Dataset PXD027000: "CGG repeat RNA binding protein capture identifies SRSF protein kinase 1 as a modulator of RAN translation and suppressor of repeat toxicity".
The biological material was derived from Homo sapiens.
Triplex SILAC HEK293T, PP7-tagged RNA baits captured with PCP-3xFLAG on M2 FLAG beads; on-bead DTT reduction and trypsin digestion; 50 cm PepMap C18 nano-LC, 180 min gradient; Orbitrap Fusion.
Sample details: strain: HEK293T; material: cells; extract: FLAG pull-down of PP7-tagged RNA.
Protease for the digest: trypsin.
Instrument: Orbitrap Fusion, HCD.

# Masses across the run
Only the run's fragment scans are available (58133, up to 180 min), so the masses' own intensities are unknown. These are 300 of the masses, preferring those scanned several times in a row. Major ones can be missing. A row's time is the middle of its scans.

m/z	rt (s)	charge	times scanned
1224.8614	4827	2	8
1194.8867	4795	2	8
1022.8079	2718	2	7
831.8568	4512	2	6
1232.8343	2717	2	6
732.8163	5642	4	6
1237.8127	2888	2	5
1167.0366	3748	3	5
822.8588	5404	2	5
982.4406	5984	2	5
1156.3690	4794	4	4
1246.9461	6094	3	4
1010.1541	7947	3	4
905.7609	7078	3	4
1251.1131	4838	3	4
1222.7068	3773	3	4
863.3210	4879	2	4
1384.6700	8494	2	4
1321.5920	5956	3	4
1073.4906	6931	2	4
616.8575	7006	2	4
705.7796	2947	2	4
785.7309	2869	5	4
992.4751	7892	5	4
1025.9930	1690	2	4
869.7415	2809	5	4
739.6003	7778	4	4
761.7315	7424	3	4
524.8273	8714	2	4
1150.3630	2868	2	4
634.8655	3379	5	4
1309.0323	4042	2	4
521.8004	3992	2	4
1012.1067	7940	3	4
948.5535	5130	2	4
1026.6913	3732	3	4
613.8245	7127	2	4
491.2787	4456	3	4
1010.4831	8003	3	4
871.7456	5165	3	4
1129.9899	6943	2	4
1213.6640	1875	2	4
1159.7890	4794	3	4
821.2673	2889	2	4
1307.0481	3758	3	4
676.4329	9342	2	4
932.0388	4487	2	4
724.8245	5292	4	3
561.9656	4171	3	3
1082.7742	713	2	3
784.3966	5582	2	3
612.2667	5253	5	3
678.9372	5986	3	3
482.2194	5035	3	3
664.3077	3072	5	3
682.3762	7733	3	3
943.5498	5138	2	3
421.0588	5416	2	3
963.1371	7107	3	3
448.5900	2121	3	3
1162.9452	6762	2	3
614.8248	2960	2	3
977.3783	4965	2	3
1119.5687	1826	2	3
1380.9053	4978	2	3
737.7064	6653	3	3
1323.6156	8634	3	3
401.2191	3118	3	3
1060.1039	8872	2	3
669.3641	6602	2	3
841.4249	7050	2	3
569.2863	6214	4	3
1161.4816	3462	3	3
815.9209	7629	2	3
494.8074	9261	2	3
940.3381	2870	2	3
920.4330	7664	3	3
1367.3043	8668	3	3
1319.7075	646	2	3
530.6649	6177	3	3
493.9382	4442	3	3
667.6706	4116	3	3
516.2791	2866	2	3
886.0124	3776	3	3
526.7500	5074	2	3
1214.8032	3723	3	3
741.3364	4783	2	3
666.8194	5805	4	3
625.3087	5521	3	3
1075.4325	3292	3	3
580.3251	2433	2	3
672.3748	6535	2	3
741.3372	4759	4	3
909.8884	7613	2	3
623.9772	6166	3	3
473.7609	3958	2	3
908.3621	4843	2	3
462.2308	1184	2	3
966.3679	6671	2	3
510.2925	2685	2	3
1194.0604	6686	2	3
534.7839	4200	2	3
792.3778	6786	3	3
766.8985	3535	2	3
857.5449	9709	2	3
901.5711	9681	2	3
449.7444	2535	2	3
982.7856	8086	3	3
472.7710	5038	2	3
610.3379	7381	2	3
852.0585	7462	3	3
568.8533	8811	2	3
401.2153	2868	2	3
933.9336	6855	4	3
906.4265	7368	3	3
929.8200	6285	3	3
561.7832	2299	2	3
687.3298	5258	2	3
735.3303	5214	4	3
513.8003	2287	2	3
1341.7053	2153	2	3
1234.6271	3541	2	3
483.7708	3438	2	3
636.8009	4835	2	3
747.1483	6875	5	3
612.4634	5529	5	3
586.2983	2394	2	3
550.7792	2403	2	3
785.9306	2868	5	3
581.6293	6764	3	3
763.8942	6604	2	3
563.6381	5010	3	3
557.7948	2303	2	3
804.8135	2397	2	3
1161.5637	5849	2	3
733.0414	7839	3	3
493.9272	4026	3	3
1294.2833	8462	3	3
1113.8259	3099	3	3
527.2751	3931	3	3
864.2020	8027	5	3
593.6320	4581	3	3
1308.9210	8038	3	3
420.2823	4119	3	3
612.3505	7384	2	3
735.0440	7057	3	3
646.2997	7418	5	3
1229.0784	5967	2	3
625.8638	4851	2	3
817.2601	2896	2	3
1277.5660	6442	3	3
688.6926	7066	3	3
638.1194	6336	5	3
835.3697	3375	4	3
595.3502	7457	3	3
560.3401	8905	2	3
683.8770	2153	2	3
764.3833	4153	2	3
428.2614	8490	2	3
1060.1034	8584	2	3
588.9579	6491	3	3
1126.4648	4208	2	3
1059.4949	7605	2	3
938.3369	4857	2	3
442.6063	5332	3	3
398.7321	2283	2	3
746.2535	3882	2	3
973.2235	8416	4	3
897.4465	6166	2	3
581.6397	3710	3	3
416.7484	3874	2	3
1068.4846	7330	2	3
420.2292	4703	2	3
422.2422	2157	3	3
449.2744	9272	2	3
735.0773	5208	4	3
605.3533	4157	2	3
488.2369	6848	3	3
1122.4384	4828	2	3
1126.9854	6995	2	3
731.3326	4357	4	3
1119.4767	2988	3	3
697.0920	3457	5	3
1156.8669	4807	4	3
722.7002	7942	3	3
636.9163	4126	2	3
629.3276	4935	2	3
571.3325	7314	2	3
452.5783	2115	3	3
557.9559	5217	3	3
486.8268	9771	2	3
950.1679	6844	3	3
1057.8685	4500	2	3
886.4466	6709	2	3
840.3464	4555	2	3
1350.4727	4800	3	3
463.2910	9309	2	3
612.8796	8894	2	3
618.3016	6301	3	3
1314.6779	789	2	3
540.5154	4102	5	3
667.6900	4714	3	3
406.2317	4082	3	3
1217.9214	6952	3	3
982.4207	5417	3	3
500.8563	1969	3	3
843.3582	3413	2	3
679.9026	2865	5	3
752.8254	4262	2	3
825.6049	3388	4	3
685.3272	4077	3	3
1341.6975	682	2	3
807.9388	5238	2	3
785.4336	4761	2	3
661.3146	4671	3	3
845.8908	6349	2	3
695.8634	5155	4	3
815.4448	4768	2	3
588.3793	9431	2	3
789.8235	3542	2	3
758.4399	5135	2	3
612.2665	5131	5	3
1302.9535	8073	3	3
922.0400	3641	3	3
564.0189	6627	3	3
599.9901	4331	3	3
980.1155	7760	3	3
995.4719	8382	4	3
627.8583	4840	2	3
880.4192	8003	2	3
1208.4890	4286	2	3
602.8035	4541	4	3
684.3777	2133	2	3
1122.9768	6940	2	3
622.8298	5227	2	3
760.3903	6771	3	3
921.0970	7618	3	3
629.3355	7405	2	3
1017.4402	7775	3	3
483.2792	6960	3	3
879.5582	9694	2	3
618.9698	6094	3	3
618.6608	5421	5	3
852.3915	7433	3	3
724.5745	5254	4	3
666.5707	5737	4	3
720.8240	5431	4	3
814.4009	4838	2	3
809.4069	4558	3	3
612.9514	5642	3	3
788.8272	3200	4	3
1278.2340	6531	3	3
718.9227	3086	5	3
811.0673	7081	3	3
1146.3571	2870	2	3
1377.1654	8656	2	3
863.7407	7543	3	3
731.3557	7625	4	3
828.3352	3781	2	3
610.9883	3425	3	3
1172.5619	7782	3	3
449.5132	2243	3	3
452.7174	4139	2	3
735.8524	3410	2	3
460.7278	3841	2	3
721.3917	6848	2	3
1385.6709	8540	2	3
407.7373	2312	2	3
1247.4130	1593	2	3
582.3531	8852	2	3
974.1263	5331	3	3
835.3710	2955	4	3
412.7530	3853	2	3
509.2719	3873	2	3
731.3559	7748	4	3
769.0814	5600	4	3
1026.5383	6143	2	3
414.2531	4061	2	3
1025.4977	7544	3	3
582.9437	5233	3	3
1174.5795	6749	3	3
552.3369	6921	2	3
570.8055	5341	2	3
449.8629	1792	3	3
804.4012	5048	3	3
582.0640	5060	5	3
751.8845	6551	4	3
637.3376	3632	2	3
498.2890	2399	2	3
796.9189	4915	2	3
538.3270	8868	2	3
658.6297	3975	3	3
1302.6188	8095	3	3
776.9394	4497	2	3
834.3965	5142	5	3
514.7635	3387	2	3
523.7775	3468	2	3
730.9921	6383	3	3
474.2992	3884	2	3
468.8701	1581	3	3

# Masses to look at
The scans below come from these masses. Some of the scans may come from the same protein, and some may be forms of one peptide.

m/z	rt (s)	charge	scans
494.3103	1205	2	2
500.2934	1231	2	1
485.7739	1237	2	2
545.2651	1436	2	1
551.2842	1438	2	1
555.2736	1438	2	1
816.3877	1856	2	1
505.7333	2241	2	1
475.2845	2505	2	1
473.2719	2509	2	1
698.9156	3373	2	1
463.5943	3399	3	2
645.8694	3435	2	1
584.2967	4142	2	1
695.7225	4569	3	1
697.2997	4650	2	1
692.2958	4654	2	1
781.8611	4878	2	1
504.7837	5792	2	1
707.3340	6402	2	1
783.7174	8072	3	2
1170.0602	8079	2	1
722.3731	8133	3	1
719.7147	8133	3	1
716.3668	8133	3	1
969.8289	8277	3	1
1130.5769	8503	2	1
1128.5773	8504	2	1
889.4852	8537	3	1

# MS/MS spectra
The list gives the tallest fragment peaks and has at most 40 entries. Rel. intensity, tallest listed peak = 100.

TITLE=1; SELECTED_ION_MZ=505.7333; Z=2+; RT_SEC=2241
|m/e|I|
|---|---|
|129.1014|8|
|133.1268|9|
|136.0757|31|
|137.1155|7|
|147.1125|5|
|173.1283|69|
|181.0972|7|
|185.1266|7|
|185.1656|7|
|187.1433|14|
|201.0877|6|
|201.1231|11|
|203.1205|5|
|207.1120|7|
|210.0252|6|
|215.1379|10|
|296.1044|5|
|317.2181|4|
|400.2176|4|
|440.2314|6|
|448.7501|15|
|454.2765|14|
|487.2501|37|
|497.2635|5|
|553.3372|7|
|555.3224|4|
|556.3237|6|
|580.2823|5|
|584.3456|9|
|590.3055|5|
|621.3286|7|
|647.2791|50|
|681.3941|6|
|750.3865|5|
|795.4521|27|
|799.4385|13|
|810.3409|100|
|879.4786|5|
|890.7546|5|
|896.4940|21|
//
Matches:
* SIYC(+57.02)SSQR(+10.01) (confidence 0.99)
Identified fragments: 136.0757 (Imm-Y), 173.1283 (a(2)), 185.1266 (y(1)), 201.1231 (b(2)), 400.2176 (y(3)), 487.2501 (y(4)), 647.2791 (y(5)), 810.3409 (y(6))

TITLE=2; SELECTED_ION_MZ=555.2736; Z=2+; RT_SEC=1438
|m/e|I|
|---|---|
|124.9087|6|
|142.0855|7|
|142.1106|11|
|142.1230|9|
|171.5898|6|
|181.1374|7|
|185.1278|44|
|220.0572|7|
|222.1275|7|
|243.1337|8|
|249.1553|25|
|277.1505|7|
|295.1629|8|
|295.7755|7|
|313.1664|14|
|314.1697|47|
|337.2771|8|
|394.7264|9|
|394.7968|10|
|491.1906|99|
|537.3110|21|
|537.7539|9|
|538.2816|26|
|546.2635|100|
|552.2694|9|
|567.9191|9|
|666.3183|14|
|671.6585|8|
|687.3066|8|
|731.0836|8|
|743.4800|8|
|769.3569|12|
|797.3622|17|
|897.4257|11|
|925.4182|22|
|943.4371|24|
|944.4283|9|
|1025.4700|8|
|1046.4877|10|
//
Matches:
* R(+10.01)QQENMQR(+10.01) (confidence 0.99)
Identified fragments: 185.1278 (y(1)), 546.2635 (parent-18^2), 552.2694 (b(4)), 666.3183 (b(5)), 687.3066 (y(5)), 797.3622 (b(6)), 897.4257 (a(7)), 925.4182 (b(7)), 943.4371 (y(7))

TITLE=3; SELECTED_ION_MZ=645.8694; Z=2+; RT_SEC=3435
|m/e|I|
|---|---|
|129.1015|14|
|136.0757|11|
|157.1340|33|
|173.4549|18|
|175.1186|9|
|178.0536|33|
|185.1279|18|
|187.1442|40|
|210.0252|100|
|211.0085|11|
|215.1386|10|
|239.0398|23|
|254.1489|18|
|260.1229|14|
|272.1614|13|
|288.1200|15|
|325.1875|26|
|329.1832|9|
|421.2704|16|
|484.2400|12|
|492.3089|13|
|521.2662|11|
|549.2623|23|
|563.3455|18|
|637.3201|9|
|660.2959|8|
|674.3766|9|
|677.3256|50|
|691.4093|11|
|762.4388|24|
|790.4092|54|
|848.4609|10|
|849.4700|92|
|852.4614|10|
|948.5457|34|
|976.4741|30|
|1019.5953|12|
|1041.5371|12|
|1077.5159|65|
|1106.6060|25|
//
Matches:
* ALSAVSAQAAAAQK(+4.03) (confidence 0.99)
Identified fragments: 157.1340 (a(2)), 185.1279 (b(2)), 254.1489 (b(3)-18), 272.1614 (b(3)), 325.1875 (b(4)-18), 329.1832 (internal AVSA), 421.2704 (y(4)), 492.3089 (y(5)), 563.3455 (y(6)), 674.3766 (y(7)-17), 691.4093 (y(7)), 762.4388 (y(8)), 849.4700 (y(9)), 852.4614 (b(10)-18), 948.5457 (y(10)), 1019.5953 (y(11)), 1106.6060 (y(12))

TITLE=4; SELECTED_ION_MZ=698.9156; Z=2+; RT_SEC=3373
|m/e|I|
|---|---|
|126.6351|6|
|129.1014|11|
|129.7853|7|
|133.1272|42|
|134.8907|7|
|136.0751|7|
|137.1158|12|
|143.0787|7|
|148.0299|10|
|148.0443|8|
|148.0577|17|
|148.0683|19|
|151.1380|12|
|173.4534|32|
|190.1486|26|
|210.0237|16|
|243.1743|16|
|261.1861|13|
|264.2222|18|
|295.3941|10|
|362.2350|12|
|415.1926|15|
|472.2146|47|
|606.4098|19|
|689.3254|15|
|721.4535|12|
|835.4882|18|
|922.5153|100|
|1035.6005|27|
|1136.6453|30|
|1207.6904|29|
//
Matches:
* GK(+4.03)ATISNDGATILK(+4.03) (confidence 0.99)
Identified fragments: 133.1272 (y(1)-18), 151.1380 (y(1)), 190.1486 (b(2)), 243.1743 (b(3)-18), 261.1861 (b(3)), 264.2222 (y(2)), 362.2350 (b(4)), 606.4098 (y(6)), 835.4882 (y(8)), 922.5153 (y(9)), 1035.6005 (y(10)), 1136.6453 (y(11)), 1207.6904 (y(12))

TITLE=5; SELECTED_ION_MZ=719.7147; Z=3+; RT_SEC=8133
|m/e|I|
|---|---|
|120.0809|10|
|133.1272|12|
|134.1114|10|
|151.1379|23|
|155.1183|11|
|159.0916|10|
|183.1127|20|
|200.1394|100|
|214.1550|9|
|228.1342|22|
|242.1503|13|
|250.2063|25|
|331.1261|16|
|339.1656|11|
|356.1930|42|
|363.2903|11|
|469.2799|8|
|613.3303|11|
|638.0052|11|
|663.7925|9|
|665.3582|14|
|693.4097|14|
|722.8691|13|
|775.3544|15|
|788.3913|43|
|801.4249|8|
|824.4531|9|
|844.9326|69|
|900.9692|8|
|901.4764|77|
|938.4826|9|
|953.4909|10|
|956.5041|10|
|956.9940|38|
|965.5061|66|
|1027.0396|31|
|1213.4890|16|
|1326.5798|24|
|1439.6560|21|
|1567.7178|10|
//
Matches:
* NLQLLMDR(+6.02)VDEMSQDIVK(+4.03) (confidence 0.99)
Identified fragments: 133.1272 (y(1)-18), 134.1114 (y(1)-17), 151.1379 (y(1)), 200.1394 (a(2)), 214.1550 (internal LQ-28), 228.1342 (b(2)), 242.1503 (internal LQ), 250.2063 (y(2)), 331.1261 (internal SQD), 339.1656 (b(3)-17), 356.1930 (b(3)), 363.2903 (y(3)), 469.2799 (b(4)), 665.3582 (y(11)^2), 693.4097 (y(6)), 722.8691 (y(12)^2), 788.3913 (y(13)^2), 824.4531 (y(7)), 844.9326 (y(14)^2), 901.4764 (y(15)^2), 953.4909 (y(8)), 956.5041 (y(16)-18^2), 956.9940 (y(16)-17^2), 965.5061 (y(16)^2)

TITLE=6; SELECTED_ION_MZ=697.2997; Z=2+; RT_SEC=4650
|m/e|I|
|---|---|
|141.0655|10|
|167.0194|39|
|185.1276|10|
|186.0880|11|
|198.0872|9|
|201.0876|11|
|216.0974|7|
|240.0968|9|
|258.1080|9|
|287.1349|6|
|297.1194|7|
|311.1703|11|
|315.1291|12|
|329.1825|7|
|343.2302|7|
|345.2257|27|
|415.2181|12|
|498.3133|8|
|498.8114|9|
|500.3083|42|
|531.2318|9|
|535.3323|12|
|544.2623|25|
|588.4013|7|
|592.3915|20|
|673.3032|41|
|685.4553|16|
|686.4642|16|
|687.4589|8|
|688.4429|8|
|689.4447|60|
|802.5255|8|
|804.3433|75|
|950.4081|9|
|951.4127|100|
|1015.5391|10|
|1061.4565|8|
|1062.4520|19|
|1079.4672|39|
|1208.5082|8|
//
Matches:
* GGAEQFMEETER(+10.01) (confidence 0.99)
Identified fragments: 185.1276 (y(1)), 186.0880 (b(3)), 201.0876 (internal AE), 240.0968 (internal EQ-18), 258.1080 (internal EQ), 287.1349 (a(4)), 297.1194 (b(4)-18), 315.1291 (b(4)), 415.2181 (y(3)), 531.2318 (y(8)-18^2), 544.2623 (y(4)), 673.3032 (y(5)), 804.3433 (y(6)), 951.4127 (y(7)), 1061.4565 (y(8)-18), 1062.4520 (y(8)-17), 1079.4672 (y(8)), 1208.5082 (y(9))

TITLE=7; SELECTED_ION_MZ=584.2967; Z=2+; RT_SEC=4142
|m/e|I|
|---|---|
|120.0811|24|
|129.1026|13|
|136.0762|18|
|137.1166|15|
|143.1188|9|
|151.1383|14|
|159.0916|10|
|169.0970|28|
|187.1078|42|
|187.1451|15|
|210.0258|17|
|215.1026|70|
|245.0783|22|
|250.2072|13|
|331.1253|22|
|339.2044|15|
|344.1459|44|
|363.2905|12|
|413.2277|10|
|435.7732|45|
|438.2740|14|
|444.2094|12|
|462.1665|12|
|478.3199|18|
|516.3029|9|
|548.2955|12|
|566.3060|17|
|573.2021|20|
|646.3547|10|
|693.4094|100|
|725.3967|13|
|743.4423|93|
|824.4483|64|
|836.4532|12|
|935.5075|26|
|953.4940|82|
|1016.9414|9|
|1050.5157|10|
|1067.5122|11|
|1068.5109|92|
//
Compared with scan 5, this peptide measures about 989.54 Da lighter. Shared peaks include that scan's y(1), y(2), y(3), y(6), y(7) and y(8).
Matches:
* VDEMSQDIVK(+4.03) (confidence 0.99)
Identified fragments: 151.1383 (y(1)), 187.1078 (a(2)), 215.1026 (b(2)), 245.0783 (internal DE), 250.2072 (y(2)), 331.1253 (internal SQD), 344.1459 (b(3)), 363.2905 (y(3)), 444.2094 (internal SQDI), 462.1665 (internal MSQD), 478.3199 (y(4)), 693.4094 (y(6)), 824.4483 (y(7)), 953.4940 (y(8)), 1050.5157 (y(9)-18), 1068.5109 (y(9))

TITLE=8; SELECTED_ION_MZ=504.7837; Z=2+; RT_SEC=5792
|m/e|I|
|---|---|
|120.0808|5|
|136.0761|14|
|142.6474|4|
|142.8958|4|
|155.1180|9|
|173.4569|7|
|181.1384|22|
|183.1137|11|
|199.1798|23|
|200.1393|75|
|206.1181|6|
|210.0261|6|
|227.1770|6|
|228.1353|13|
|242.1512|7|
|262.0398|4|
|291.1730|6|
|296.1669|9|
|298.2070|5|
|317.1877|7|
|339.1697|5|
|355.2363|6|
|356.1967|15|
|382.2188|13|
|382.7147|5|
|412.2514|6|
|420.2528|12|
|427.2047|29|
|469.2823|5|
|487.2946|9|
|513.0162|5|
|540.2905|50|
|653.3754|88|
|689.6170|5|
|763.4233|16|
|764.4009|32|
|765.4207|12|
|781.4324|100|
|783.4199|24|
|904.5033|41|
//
Relative to scan 5, this peptide measures about 1148.57 Da lighter. Shared peaks include scan 5's b(2), b(3) and b(4).
Matches:
* NLQLLMDR(+6.02) (confidence 0.99)
Identified fragments: 181.1384 (y(1)), 199.1798 (internal LL-28), 200.1393 (a(2)), 227.1770 (internal LL), 228.1353 (b(2)), 242.1512 (internal LQ), 296.1669 (y(2)), 339.1697 (b(3)-17), 355.2363 (internal LQL), 356.1967 (b(3)), 382.2188 (y(6)-18^2), 427.2047 (y(3)), 469.2823 (b(4)), 540.2905 (y(4)), 653.3754 (y(5)), 763.4233 (y(6)-18), 764.4009 (y(6)-17), 781.4324 (y(6))

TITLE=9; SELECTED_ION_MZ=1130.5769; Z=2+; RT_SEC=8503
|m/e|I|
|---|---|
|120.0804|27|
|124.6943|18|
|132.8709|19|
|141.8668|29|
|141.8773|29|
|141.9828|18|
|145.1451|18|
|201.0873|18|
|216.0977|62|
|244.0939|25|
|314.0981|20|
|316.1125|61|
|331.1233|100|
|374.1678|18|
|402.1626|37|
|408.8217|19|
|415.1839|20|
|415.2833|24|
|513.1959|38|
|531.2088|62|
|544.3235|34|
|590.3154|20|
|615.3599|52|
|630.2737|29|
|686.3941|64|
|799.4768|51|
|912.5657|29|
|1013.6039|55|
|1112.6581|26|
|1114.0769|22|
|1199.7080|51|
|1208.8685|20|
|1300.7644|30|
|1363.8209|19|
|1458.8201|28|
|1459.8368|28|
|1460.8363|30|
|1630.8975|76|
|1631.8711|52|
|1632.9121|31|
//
Matches:
* SQDAEVGDGTTSVTLLAAEFLK(+8.01) (confidence 0.99)
Identified fragments: 120.0804 (Imm-F), 201.0873 (internal AE), 216.0977 (b(2)), 244.0939 (internal QD), 314.0981 (b(3)-17), 316.1125 (internal DAE), 331.1233 (b(3)), 374.1678 (a(4)), 402.1626 (b(4)), 415.1839 (internal DAEV), 415.2833 (y(3)), 513.1959 (b(5)-18), 531.2088 (b(5)), 544.3235 (y(4)), 615.3599 (y(5)), 630.2737 (b(6)), 686.3941 (y(6)), 799.4768 (y(7)), 912.5657 (y(8)), 1013.6039 (y(9)), 1199.7080 (y(11)), 1300.7644 (y(12)), 1458.8201 (y(14)), 1630.8975 (y(16))

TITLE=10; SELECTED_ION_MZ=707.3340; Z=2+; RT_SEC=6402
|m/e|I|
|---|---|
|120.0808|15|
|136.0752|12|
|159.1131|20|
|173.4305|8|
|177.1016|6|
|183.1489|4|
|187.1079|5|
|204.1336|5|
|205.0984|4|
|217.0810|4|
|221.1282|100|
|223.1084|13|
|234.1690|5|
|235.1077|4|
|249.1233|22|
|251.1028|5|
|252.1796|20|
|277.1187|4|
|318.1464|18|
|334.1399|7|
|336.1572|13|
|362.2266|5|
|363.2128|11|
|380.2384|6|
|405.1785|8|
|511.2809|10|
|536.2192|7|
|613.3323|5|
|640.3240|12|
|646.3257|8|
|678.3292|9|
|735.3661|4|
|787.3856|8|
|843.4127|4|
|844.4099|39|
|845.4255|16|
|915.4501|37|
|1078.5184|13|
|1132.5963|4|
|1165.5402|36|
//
Matches:
* TFSYAGFEMQPK(+8.01) (confidence 0.99)
Identified fragments: 120.0808 (Imm-F), 136.0752 (Imm-Y), 177.1016 (internal GF-28), 205.0984 (internal GF), 221.1282 (a(2)), 223.1084 (internal SY-28), 234.1690 (y(2)-18), 235.1077 (internal FS), 249.1233 (b(2)), 251.1028 (internal SY), 252.1796 (y(2)), 277.1187 (internal FE), 318.1464 (b(3)-18), 334.1399 (internal GFE), 336.1572 (b(3)), 362.2266 (y(3)-18), 363.2128 (y(3)-17), 380.2384 (y(3)), 405.1785 (internal AGFE), 511.2809 (y(4)), 536.2192 (internal FEMQ), 640.3240 (y(5)), 787.3856 (y(6)), 844.4099 (y(7)), 915.4501 (y(8)), 1078.5184 (y(9)), 1165.5402 (y(10))

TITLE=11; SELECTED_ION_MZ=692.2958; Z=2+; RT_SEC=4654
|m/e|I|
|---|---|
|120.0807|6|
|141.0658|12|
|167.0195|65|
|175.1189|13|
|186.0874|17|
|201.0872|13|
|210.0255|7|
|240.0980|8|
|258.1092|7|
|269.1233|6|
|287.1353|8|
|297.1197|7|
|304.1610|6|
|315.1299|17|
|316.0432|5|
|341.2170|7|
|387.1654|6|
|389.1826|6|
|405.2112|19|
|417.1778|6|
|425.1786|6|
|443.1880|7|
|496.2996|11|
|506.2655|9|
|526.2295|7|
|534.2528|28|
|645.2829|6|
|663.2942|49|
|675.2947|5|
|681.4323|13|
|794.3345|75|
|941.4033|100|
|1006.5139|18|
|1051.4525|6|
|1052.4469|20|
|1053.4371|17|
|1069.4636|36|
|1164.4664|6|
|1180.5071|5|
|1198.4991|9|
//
Relative to scan 6, this peptide measures about 10.01 Da lighter. Recurring here: that scan's b(3) and b(4). Moved by the same mass: that scan's y(1) to 175.1189, y(3) to 405.2112, y(4) to 534.2528, y(5) to 663.2942, y(6) to 794.3345.
Matches:
* GGAEQFMEETER (confidence 0.99)
Identified fragments: 120.0807 (Imm-F), 175.1189 (y(1)), 186.0874 (b(3)), 201.0872 (internal AE), 240.0980 (internal EQ-18), 258.1092 (internal EQ), 287.1353 (y(2)-17), 297.1197 (b(4)-18), 304.1610 (y(2)), 315.1299 (b(4)), 405.2112 (y(3)), 425.1786 (b(5)-18), 443.1880 (b(5)), 526.2295 (y(8)-18^2), 534.2528 (y(4)), 645.2829 (y(5)-18), 663.2942 (y(5)), 794.3345 (y(6)), 941.4033 (y(7)), 1051.4525 (y(8)-18), 1069.4636 (y(8)), 1198.4991 (y(9))

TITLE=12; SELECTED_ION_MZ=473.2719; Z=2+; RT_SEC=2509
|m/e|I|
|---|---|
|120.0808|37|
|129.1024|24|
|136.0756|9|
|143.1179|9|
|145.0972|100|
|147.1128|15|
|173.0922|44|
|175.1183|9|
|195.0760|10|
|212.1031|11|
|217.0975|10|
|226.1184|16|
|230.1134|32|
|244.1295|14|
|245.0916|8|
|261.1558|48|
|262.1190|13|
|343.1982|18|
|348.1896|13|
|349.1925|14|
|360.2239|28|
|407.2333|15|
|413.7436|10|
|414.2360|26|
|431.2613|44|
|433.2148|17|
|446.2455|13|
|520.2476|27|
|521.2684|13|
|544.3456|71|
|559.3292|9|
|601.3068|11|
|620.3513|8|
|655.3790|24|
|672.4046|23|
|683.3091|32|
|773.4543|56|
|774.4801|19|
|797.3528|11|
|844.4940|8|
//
Matches:
* TATQLAVNK (confidence 0.99)
Identified fragments: 129.1024 (y(1)-18), 145.0972 (a(2)), 147.1128 (y(1)), 173.0922 (b(2)), 212.1031 (internal TQ-18), 230.1134 (internal TQ), 244.1295 (y(2)-17), 261.1558 (y(2)), 343.1982 (y(3)-17), 360.2239 (y(3)), 413.7436 (y(8)-18^2), 414.2360 (y(4)-17), 431.2613 (y(4)), 544.3456 (y(5)), 655.3790 (y(6)-17), 672.4046 (y(6)), 773.4543 (y(7)), 844.4940 (y(8))

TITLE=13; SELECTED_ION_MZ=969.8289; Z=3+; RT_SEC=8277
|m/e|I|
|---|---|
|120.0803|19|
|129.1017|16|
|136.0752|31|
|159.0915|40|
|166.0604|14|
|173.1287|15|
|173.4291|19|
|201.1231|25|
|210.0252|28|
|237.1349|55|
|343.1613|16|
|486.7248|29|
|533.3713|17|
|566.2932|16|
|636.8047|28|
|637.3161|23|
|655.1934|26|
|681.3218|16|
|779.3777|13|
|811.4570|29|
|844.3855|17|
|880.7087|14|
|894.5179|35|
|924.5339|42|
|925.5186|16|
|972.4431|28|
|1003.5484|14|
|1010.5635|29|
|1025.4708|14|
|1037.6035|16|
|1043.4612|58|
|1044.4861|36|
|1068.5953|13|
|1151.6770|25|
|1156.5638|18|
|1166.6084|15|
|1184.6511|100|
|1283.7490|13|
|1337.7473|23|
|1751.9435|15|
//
Matches:
* VHTVEDYQAIVDAEWNILYDK(+8.01)LEK(+8.01) (confidence 0.99)
Identified fragments: 136.0752 (Imm-Y), 159.0915 (Imm-W), 173.1287 (internal TV-28), 201.1231 (internal TV), 237.1349 (b(2)), 486.7248 (b(8)^2), 566.2932 (b(5)), 681.3218 (b(6)), 811.4570 (y(6)), 844.3855 (b(7)), 924.5339 (y(7)), 972.4431 (b(8)), 1025.4708 (b(9)-18), 1151.6770 (y(9)), 1156.5638 (b(10)), 1337.7473 (y(10))

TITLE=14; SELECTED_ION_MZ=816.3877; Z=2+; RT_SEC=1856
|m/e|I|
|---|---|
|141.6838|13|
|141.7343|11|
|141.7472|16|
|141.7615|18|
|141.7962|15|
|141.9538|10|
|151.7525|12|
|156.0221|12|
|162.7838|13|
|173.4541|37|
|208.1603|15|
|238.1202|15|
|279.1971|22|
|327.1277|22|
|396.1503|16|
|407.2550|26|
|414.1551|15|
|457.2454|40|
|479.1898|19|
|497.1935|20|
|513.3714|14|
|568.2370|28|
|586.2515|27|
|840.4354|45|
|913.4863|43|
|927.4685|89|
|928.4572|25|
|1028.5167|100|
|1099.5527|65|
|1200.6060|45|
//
Matches:
* EGTGSTATSSSSTAGAAGK(+4.03) (confidence 0.90)
Identified fragments: 208.1603 (y(2)), 279.1971 (y(3)), 327.1277 (b(4)-18), 407.2550 (y(5)), 586.2515 (b(7)-18), 840.4354 (y(10)), 927.4685 (y(11)), 1028.5167 (y(12)), 1099.5527 (y(13)), 1200.6060 (y(14))

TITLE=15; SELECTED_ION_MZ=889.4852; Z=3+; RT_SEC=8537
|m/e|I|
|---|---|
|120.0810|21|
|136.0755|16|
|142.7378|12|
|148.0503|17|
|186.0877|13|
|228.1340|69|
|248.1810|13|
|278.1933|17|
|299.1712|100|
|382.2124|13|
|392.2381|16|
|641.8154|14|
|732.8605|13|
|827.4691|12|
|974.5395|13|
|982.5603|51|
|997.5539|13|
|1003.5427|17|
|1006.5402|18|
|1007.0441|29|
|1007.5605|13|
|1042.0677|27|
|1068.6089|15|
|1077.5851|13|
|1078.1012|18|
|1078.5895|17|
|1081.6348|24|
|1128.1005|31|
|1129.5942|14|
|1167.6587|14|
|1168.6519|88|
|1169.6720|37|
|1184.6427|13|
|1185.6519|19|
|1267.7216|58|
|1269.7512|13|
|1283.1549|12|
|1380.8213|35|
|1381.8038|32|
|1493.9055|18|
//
Matches:
* INALTAASEAAC(+57.02)LIVSVDETIK(+4.03)NPR(+6.02) (confidence 0.99)
Identified fragments: 186.0877 (internal NA), 228.1340 (b(2)), 278.1933 (y(2)), 299.1712 (b(3)), 392.2381 (y(3)), 827.4691 (y(14)^2), 982.5603 (y(8)), 997.5539 (y(18)-18^2), 1006.5402 (y(18)^2), 1007.0441 (y(18)^2 M+1), 1042.0677 (y(19)^2), 1077.5851 (y(20)^2), 1081.6348 (y(9)), 1128.1005 (y(21)^2), 1129.5942 (b(22)-17^2), 1168.6519 (y(10)), 1184.6427 (y(22)^2), 1267.7216 (y(11)), 1380.8213 (y(12)), 1493.9055 (y(13))

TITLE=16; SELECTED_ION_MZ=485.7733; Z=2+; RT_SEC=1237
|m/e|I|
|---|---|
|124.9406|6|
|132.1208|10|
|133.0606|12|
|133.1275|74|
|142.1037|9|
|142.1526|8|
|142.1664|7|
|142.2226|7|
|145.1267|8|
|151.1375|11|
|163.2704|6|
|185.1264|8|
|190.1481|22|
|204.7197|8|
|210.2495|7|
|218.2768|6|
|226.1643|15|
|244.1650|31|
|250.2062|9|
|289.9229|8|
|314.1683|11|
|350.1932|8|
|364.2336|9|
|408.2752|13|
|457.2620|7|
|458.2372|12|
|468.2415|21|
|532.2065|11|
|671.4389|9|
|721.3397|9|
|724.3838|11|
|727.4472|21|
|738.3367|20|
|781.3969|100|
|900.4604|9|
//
Matches:
* GK(+4.03)GGSGDSAVK(+4.03) (confidence 0.99)
Identified fragments: 133.1275 (y(1)-18), 151.1375 (y(1)), 190.1481 (b(2)), 250.2062 (y(2)), 408.2752 (y(4)), 457.2620 (y(10)^2), 721.3397 (b(9)), 781.3969 (y(9))

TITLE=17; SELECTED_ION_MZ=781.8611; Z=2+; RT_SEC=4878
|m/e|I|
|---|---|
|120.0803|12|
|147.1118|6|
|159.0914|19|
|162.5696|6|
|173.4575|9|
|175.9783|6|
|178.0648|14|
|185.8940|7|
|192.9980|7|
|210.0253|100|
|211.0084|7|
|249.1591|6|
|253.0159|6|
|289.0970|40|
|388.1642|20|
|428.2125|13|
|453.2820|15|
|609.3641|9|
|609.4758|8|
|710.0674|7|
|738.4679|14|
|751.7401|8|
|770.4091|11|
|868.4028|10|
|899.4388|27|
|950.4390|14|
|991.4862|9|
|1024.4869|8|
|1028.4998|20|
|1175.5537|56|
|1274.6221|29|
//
Matches:
* C(+57.02)QVFEETQIGGER(+10.01) (confidence 0.99)
Identified fragments: 120.0803 (Imm-F), 289.0970 (b(2)), 388.1642 (b(3)), 428.2125 (y(4)), 770.4091 (y(7)), 899.4388 (y(8)), 1028.4998 (y(9)), 1175.5537 (y(10)), 1274.6221 (y(11))

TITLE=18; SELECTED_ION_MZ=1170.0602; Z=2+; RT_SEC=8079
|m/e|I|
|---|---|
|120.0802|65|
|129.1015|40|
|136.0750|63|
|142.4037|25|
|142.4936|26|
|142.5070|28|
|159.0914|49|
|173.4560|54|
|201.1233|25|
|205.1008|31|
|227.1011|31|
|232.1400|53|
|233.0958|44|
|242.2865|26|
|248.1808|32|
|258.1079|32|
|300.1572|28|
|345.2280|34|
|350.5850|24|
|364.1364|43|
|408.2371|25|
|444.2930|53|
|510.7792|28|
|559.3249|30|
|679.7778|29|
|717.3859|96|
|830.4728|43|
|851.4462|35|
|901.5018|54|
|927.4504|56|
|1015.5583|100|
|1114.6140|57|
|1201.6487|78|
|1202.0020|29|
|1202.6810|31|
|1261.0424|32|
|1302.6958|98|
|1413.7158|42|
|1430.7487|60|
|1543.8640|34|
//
Matches:
* TMMAC(+57.02)GGSIQTSVNALSADVLGR (confidence 0.99)
Identified fragments: 201.1233 (internal SI), 205.1008 (a(2)), 232.1400 (y(2)), 233.0958 (b(2)), 345.2280 (y(3)), 364.1364 (b(3)), 444.2930 (y(4)), 559.3249 (y(5)), 717.3859 (y(7)), 830.4728 (y(8)), 901.5018 (y(9)), 1015.5583 (y(10)), 1114.6140 (y(11)), 1201.6487 (y(12)), 1302.6958 (y(13)), 1413.7158 (y(14)-17), 1430.7487 (y(14)), 1543.8640 (y(15))

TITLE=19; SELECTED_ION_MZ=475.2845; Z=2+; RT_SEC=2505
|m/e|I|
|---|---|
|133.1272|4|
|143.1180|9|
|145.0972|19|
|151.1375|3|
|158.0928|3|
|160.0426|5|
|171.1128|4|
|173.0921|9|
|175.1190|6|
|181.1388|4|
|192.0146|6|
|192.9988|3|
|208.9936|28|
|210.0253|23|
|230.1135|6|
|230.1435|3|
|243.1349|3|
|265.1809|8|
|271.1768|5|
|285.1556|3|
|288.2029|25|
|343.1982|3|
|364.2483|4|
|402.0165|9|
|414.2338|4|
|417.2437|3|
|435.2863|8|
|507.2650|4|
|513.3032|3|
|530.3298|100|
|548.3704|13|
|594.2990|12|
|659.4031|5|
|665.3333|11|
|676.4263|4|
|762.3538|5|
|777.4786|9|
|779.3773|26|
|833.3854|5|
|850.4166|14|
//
Against scan 12, this peptide measures about 4.03 Da heavier. Shared peaks include that scan's b(2). Moved by the same mass: scan 12's y(1) to 151.1375, y(2) to 265.1809, y(3) to 364.2483, y(4) to 435.2863, y(5) to 548.3704.
Matches:
* TATQLAVNK(+4.03) (confidence 0.99)
Identified fragments: 133.1272 (y(1)-18), 145.0972 (a(2)), 151.1375 (y(1)), 173.0921 (b(2)), 265.1809 (y(2)), 364.2483 (y(3)), 435.2863 (y(4)), 548.3704 (y(5)), 659.4031 (y(6)-17), 676.4263 (y(6)), 777.4786 (y(7))

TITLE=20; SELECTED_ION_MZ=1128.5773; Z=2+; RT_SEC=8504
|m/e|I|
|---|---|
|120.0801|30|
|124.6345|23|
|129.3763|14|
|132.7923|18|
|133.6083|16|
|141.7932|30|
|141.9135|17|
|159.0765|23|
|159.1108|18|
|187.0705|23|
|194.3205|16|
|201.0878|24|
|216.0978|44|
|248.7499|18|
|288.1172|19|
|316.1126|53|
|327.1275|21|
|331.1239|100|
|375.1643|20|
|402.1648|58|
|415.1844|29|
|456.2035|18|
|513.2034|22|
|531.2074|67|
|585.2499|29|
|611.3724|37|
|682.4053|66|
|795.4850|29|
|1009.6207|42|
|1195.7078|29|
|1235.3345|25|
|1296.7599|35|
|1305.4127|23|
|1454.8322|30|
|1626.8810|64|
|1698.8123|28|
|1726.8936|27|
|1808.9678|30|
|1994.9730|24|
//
Compared with scan 9, this peptide measures about 4.00 Da lighter. Shared peaks include that scan's b(2), b(3), b(4) and b(5). Moved by the same mass: scan 9's y(5) to 611.3724, y(6) to 682.4053, y(7) to 795.4850, y(9) to 1009.6207, y(11) to 1195.7078.
Matches:
* SQDAEVGDGTTSVTLLAAEFLK(+4.03) (confidence 0.99)
Identified fragments: 120.0801 (Imm-F), 159.0765 (internal GT), 187.0705 (internal DA), 201.0878 (internal AE), 216.0978 (b(2)), 316.1126 (internal DAE), 331.1239 (b(3)), 402.1648 (b(4)), 415.1844 (internal DAEV), 513.2034 (b(5)-18), 531.2074 (b(5)), 611.3724 (y(5)), 682.4053 (y(6)), 795.4850 (y(7)), 1009.6207 (y(9)), 1195.7078 (y(11)), 1296.7599 (y(12)), 1454.8322 (y(14)), 1626.8810 (y(16)), 1698.8123 (b(18)-18)

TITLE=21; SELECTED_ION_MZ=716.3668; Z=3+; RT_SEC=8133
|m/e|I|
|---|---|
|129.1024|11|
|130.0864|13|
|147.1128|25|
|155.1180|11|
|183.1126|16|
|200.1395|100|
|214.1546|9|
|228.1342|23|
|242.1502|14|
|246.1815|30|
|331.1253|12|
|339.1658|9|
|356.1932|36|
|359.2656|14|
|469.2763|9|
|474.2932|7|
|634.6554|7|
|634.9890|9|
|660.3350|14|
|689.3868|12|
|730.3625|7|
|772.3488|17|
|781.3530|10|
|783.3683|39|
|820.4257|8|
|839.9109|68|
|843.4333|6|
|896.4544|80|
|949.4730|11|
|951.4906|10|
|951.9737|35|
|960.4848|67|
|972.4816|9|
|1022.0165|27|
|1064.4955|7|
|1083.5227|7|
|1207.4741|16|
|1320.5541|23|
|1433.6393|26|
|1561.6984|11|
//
Against scan 5, this peptide measures about 10.04 Da lighter. Shared peaks include that scan's b(2), b(3) and b(4). Moved by the same mass, divided by the ion's charge: scan 5's y(11)^2 to 660.3350, y(13)^2 to 783.3683, y(14)^2 to 839.9109, y(15)^2 to 896.4544, y(16)^2 to 960.4848.
Matches:
* NLQLLMDRVDEMSQDIVK (confidence 0.99)
Identified fragments: 129.1024 (y(1)-18), 130.0864 (y(1)-17), 147.1128 (y(1)), 200.1395 (a(2)), 214.1546 (internal LQ-28), 228.1342 (b(2)), 242.1502 (internal LQ), 246.1815 (y(2)), 331.1253 (internal SQD), 339.1658 (b(3)-17), 356.1932 (b(3)), 359.2656 (y(3)), 469.2763 (b(4)), 474.2932 (y(4)), 660.3350 (y(11)^2), 689.3868 (y(6)), 783.3683 (y(13)^2), 820.4257 (y(7)), 839.9109 (y(14)^2), 896.4544 (y(15)^2), 949.4730 (y(8)), 951.9737 (y(16)-17^2), 960.4848 (y(16)^2), 1064.4955 (y(9))

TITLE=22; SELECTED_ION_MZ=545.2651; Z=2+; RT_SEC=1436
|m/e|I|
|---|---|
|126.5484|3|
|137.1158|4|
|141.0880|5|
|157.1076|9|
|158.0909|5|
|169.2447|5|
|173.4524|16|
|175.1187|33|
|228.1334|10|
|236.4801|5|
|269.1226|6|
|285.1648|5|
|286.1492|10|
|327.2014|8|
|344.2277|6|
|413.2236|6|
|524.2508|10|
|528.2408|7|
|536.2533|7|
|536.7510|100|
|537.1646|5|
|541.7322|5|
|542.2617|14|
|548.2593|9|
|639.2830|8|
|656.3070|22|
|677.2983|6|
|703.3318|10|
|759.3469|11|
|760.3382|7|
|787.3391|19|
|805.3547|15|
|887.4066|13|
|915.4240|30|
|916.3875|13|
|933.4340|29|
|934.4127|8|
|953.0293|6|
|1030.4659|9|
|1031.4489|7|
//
Matches:
* RQQENMQR (confidence 0.99)
Identified fragments: 157.1076 (y(1)-18), 158.0909 (y(1)-17), 175.1187 (y(1)), 285.1648 (b(2)), 286.1492 (y(2)-17), 413.2236 (b(3)), 524.2508 (b(4)-18), 536.2533 (parent-18^2), 536.7510 (parent-17^2), 542.2617 (b(4)), 548.2593 (y(4)), 639.2830 (b(5)-17), 656.3070 (b(5)), 677.2983 (y(5)), 759.3469 (a(6)), 787.3391 (b(6)), 805.3547 (y(6)), 916.3875 (y(7)-17), 933.4340 (y(7))

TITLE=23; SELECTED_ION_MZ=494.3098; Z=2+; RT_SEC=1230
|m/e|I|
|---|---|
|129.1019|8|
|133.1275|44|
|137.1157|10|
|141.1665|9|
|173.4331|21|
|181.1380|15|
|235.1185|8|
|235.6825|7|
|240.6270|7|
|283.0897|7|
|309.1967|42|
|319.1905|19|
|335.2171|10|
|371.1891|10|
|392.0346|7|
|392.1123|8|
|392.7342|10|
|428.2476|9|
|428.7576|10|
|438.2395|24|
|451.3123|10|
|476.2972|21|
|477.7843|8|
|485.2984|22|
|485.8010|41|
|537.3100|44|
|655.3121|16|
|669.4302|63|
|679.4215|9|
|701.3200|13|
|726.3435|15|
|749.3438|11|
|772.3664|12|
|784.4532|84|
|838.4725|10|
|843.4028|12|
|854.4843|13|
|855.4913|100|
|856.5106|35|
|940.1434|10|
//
Matches:
* K(+4.03)ADK(+4.03)VEQR(+6.02) (confidence 0.99)
Identified fragments: 181.1380 (y(1)), 309.1967 (y(2)), 319.1905 (b(3)), 335.2171 (y(5)^2), 392.7342 (y(6)^2), 428.2476 (y(7)^2), 438.2395 (y(3)), 451.3123 (b(4)), 485.8010 (parent-17^2), 537.3100 (y(4)), 669.4302 (y(5)), 679.4215 (b(6)), 784.4532 (y(6)), 838.4725 (y(7)-17), 855.4913 (y(7))

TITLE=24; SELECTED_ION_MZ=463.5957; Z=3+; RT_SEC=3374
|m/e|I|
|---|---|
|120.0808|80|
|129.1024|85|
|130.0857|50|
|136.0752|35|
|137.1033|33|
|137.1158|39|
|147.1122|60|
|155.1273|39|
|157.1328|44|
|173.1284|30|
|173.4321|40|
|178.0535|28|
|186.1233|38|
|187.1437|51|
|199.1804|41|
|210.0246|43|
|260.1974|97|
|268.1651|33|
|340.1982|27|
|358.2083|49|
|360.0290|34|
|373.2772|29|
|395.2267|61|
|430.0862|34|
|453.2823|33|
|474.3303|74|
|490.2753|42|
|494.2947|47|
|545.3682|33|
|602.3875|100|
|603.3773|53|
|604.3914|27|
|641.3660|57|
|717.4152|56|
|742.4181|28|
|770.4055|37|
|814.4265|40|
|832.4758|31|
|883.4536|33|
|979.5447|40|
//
Matches:
* GKATISNDGATILK (confidence 0.99)
Identified fragments: 120.0808 (b(3)-18^2), 129.1024 (y(1)-18), 130.0857 (y(1)-17), 147.1122 (y(1)), 186.1233 (b(2)), 187.1437 (y(3)^2), 260.1974 (y(2)), 340.1982 (b(4)-18), 358.2083 (b(4)), 373.2772 (y(3)), 453.2823 (b(5)-18), 474.3303 (y(4)), 545.3682 (y(5)), 602.3875 (y(6)), 717.4152 (y(7)), 814.4265 (y(8)-17)

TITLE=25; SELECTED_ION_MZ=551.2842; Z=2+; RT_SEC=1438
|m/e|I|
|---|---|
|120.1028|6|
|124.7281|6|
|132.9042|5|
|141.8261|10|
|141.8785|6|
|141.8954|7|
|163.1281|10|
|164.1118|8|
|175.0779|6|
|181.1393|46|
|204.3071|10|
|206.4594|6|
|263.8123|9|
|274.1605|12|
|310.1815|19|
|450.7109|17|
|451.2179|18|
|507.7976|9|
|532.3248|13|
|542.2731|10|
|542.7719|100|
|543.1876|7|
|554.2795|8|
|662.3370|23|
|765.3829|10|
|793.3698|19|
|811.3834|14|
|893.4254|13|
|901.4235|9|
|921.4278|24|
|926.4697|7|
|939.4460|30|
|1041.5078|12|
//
Matches:
* R(+6.02)QQENMQR(+6.02) (confidence 0.99)
Identified fragments: 163.1281 (y(1)-18), 164.1118 (y(1)-17), 181.1393 (y(1)), 274.1605 (b(2)-17), 542.2731 (parent-18^2), 542.7719 (parent-17^2), 554.2795 (y(4)), 662.3370 (b(5)), 765.3829 (a(6)), 793.3698 (b(6)), 811.3834 (y(6)), 921.4278 (b(7)), 939.4460 (y(7))

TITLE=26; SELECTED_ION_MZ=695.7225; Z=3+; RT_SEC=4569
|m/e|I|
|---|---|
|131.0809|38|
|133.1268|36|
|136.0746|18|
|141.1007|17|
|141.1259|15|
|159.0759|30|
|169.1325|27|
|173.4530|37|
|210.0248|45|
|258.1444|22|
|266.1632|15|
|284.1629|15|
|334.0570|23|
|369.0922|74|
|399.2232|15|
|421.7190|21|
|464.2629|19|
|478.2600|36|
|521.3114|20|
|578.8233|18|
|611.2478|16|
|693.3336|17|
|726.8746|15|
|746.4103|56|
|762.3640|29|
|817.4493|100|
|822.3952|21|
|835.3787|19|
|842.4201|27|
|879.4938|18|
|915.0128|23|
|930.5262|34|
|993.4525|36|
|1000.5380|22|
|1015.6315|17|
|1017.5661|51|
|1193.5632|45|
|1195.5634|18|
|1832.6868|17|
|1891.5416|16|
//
Matches:
* SAVADK(+4.03)HELLSLASSNHLGK(+4.03) (confidence 0.90)
Identified fragments: 131.0809 (a(2)), 133.1268 (y(1)-18), 159.0759 (b(2)), 258.1444 (b(3)), 421.7190 (b(8)^2), 478.2600 (b(9)^2), 746.4103 (y(7)), 817.4493 (y(8)), 842.4201 (b(8)), 930.5262 (y(9)), 1000.5380 (y(10)-17), 1017.5661 (y(10))

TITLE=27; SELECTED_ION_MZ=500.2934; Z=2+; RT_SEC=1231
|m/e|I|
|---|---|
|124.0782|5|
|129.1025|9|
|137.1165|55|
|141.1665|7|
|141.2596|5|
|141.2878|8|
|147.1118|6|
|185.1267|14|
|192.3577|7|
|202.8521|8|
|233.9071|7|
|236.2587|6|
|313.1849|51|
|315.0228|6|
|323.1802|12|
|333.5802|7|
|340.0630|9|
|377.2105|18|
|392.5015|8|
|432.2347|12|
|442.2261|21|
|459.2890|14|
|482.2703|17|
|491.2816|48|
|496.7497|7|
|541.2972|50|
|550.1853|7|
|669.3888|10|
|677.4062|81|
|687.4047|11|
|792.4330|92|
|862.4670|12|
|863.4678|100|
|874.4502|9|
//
Matches:
* K(+8.01)ADK(+8.01)VEQR(+10.01) (confidence 0.99)
Identified fragments: 185.1267 (y(1)), 313.1849 (y(2)), 323.1802 (b(3)), 432.2347 (y(7)^2), 442.2261 (y(3)), 459.2890 (b(4)), 491.2816 (parent-18^2), 541.2972 (y(4)), 669.3888 (b(6)-18), 677.4062 (y(5)), 687.4047 (b(6)), 792.4330 (y(6)), 863.4678 (y(7))

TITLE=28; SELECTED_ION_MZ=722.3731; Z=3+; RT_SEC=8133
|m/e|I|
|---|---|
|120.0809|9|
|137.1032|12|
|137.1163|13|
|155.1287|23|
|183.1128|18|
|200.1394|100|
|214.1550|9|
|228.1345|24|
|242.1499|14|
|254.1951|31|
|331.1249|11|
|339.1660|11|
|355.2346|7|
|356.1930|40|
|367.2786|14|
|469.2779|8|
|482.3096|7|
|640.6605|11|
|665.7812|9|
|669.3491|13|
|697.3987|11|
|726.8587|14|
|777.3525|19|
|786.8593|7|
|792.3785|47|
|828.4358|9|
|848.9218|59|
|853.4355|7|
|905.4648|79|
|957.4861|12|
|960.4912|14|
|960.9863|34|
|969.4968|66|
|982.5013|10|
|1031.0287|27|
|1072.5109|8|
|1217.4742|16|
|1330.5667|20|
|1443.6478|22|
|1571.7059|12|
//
Compared with scan 21, the neutral mass is about 18.02 Da heavier. Shared peaks include that scan's b(2), b(3) and b(4). Moved by the same mass, divided by the ion's charge: scan 21's y(13)^2 to 792.3785, y(14)^2 to 848.9218, y(15)^2 to 905.4648, y(16)^2 to 969.4968.
Matches:
* NLQLLMDR(+10.01)VDEMSQDIVK(+8.01) (confidence 0.99)
Identified fragments: 137.1163 (y(1)-18), 155.1287 (y(1)), 200.1394 (a(2)), 214.1550 (internal LQ-28), 228.1345 (b(2)), 242.1499 (internal LQ), 254.1951 (y(2)), 331.1249 (internal SQD), 339.1660 (b(3)-17), 355.2346 (internal LQL), 356.1930 (b(3)), 367.2786 (y(3)), 469.2779 (b(4)), 482.3096 (y(4)), 669.3491 (b(11)^2), 697.3987 (y(6)), 726.8587 (y(12)^2), 792.3785 (y(13)^2), 828.4358 (b(7)), 848.9218 (y(14)^2), 905.4648 (y(15)^2), 957.4861 (y(8)), 960.4912 (y(16)-18^2), 960.9863 (y(16)-17^2), 969.4968 (y(16)^2), 1072.5109 (y(9))

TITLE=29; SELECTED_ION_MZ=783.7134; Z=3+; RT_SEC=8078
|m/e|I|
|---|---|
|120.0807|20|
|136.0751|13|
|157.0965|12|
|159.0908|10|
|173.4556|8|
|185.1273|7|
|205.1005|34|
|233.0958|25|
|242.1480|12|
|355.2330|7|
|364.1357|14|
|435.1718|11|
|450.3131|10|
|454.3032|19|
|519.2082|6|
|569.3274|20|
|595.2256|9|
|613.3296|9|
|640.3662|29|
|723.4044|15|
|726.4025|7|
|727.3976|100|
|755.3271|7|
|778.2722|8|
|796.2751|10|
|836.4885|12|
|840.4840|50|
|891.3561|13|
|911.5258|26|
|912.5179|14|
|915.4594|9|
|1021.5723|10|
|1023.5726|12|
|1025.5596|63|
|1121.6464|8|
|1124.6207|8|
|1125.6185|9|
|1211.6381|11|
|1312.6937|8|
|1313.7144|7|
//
Relative to scan 18, this peptide measures about 10.01 Da heavier. Shared peaks include scan 18's b(2) and b(3). Moved by the same mass: that scan's y(2) to 242.1480, y(3) to 355.2330, y(4) to 454.3032, y(5) to 569.3274, y(7) to 727.3976.
Matches:
* TMMAC(+57.02)GGSIQTSVNALSADVLGR(+10.01) (confidence 0.99)
Identified fragments: 185.1273 (y(1)), 205.1005 (a(2)), 233.0958 (b(2)), 242.1480 (y(2)), 355.2330 (y(3)), 364.1357 (b(3)), 435.1718 (b(4)), 454.3032 (y(4)), 569.3274 (y(5)), 640.3662 (y(6)), 727.3976 (y(7)), 778.2722 (b(8)-18), 796.2751 (b(8)), 840.4840 (y(8)), 891.3561 (b(9)-18), 911.5258 (y(9)), 1025.5596 (y(10)), 1124.6207 (y(11)), 1125.6185 (y(11) M+1), 1312.6937 (y(13))

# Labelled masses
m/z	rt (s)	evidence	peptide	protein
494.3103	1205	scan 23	K(+4.03)ADK(+4.03)VEQR(+6.02)	CCT7
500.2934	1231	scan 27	K(+8.01)ADK(+8.01)VEQR(+10.01)	CCT7
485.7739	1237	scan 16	GK(+4.03)GGSGDSAVK(+4.03)	EIF3H
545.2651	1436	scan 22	RQQENMQR	EIF3H
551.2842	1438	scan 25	R(+6.02)QQENMQR(+6.02)	EIF3H
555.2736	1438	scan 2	R(+10.01)QQENMQR(+10.01)	EIF3H
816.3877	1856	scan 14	EGTGSTATSSSSTAGAAGK(+4.03)	EIF3H
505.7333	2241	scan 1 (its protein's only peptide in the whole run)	SIYC(+57.02)SSQR(+10.01)	PRRC2B (rests on one peptide)
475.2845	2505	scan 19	TATQLAVNK(+4.03)	CCT7
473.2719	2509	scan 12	TATQLAVNK	CCT7
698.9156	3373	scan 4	GK(+4.03)ATISNDGATILK(+4.03)	CCT7
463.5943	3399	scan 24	GKATISNDGATILK	CCT7
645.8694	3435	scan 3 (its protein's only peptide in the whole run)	ALSAVSAQAAAAQK(+4.03)	TAF4 (rests on one peptide)
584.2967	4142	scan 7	VDEMSQDIVK(+4.03)	EIF3H
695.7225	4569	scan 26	SAVADK(+4.03)HELLSLASSNHLGK(+4.03)	EIF3H
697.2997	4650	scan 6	GGAEQFMEETER(+10.01)	CCT7
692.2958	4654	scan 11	GGAEQFMEETER	CCT7
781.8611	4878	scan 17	C(+57.02)QVFEETQIGGER(+10.01)	CCT7
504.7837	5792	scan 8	NLQLLMDR(+6.02)	EIF3H
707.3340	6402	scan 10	TFSYAGFEMQPK(+8.01)	CCT7
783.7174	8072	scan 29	TMMAC(+57.02)GGSIQTSVNALSADVLGR(+10.01)	CCT7
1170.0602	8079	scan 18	TMMAC(+57.02)GGSIQTSVNALSADVLGR	CCT7
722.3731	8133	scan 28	NLQLLMDR(+10.01)VDEMSQDIVK(+8.01)	EIF3H
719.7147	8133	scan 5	NLQLLMDR(+6.02)VDEMSQDIVK(+4.03)	EIF3H
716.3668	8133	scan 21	NLQLLMDRVDEMSQDIVK	EIF3H
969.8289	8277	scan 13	VHTVEDYQAIVDAEWNILYDK(+8.01)LEK(+8.01)	CCT7
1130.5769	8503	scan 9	SQDAEVGDGTTSVTLLAAEFLK(+8.01)	CCT7
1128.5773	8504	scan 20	SQDAEVGDGTTSVTLLAAEFLK(+4.03)	CCT7
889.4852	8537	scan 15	INALTAASEAAC(+57.02)LIVSVDETIK(+4.03)NPR(+6.02)	CCT7

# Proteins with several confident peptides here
- Scans 2, 5, 7, 8, 14, 16, 21, 22, 25, 26 and 28: 7 peptides of Eukaryotic translation initiation factor 3 subunit H (EIF3H, O15372). These scans cover residues 6-24, 27-37, 222-259 and 281-288 of its 352 residues.
- Scans 4, 6, 9, 10, 11, 12, 13, 15, 17, 18, 19, 20, 23, 24, 27 and 29: 10 peptides of T-complex protein 1 subunit eta (CCT7, Q99832). These scans cover residues 54-67, 85-106, 127-135, 145-152, 219-230, 257-280, 322-357, 376-387 and 500-524 of its 543 residues.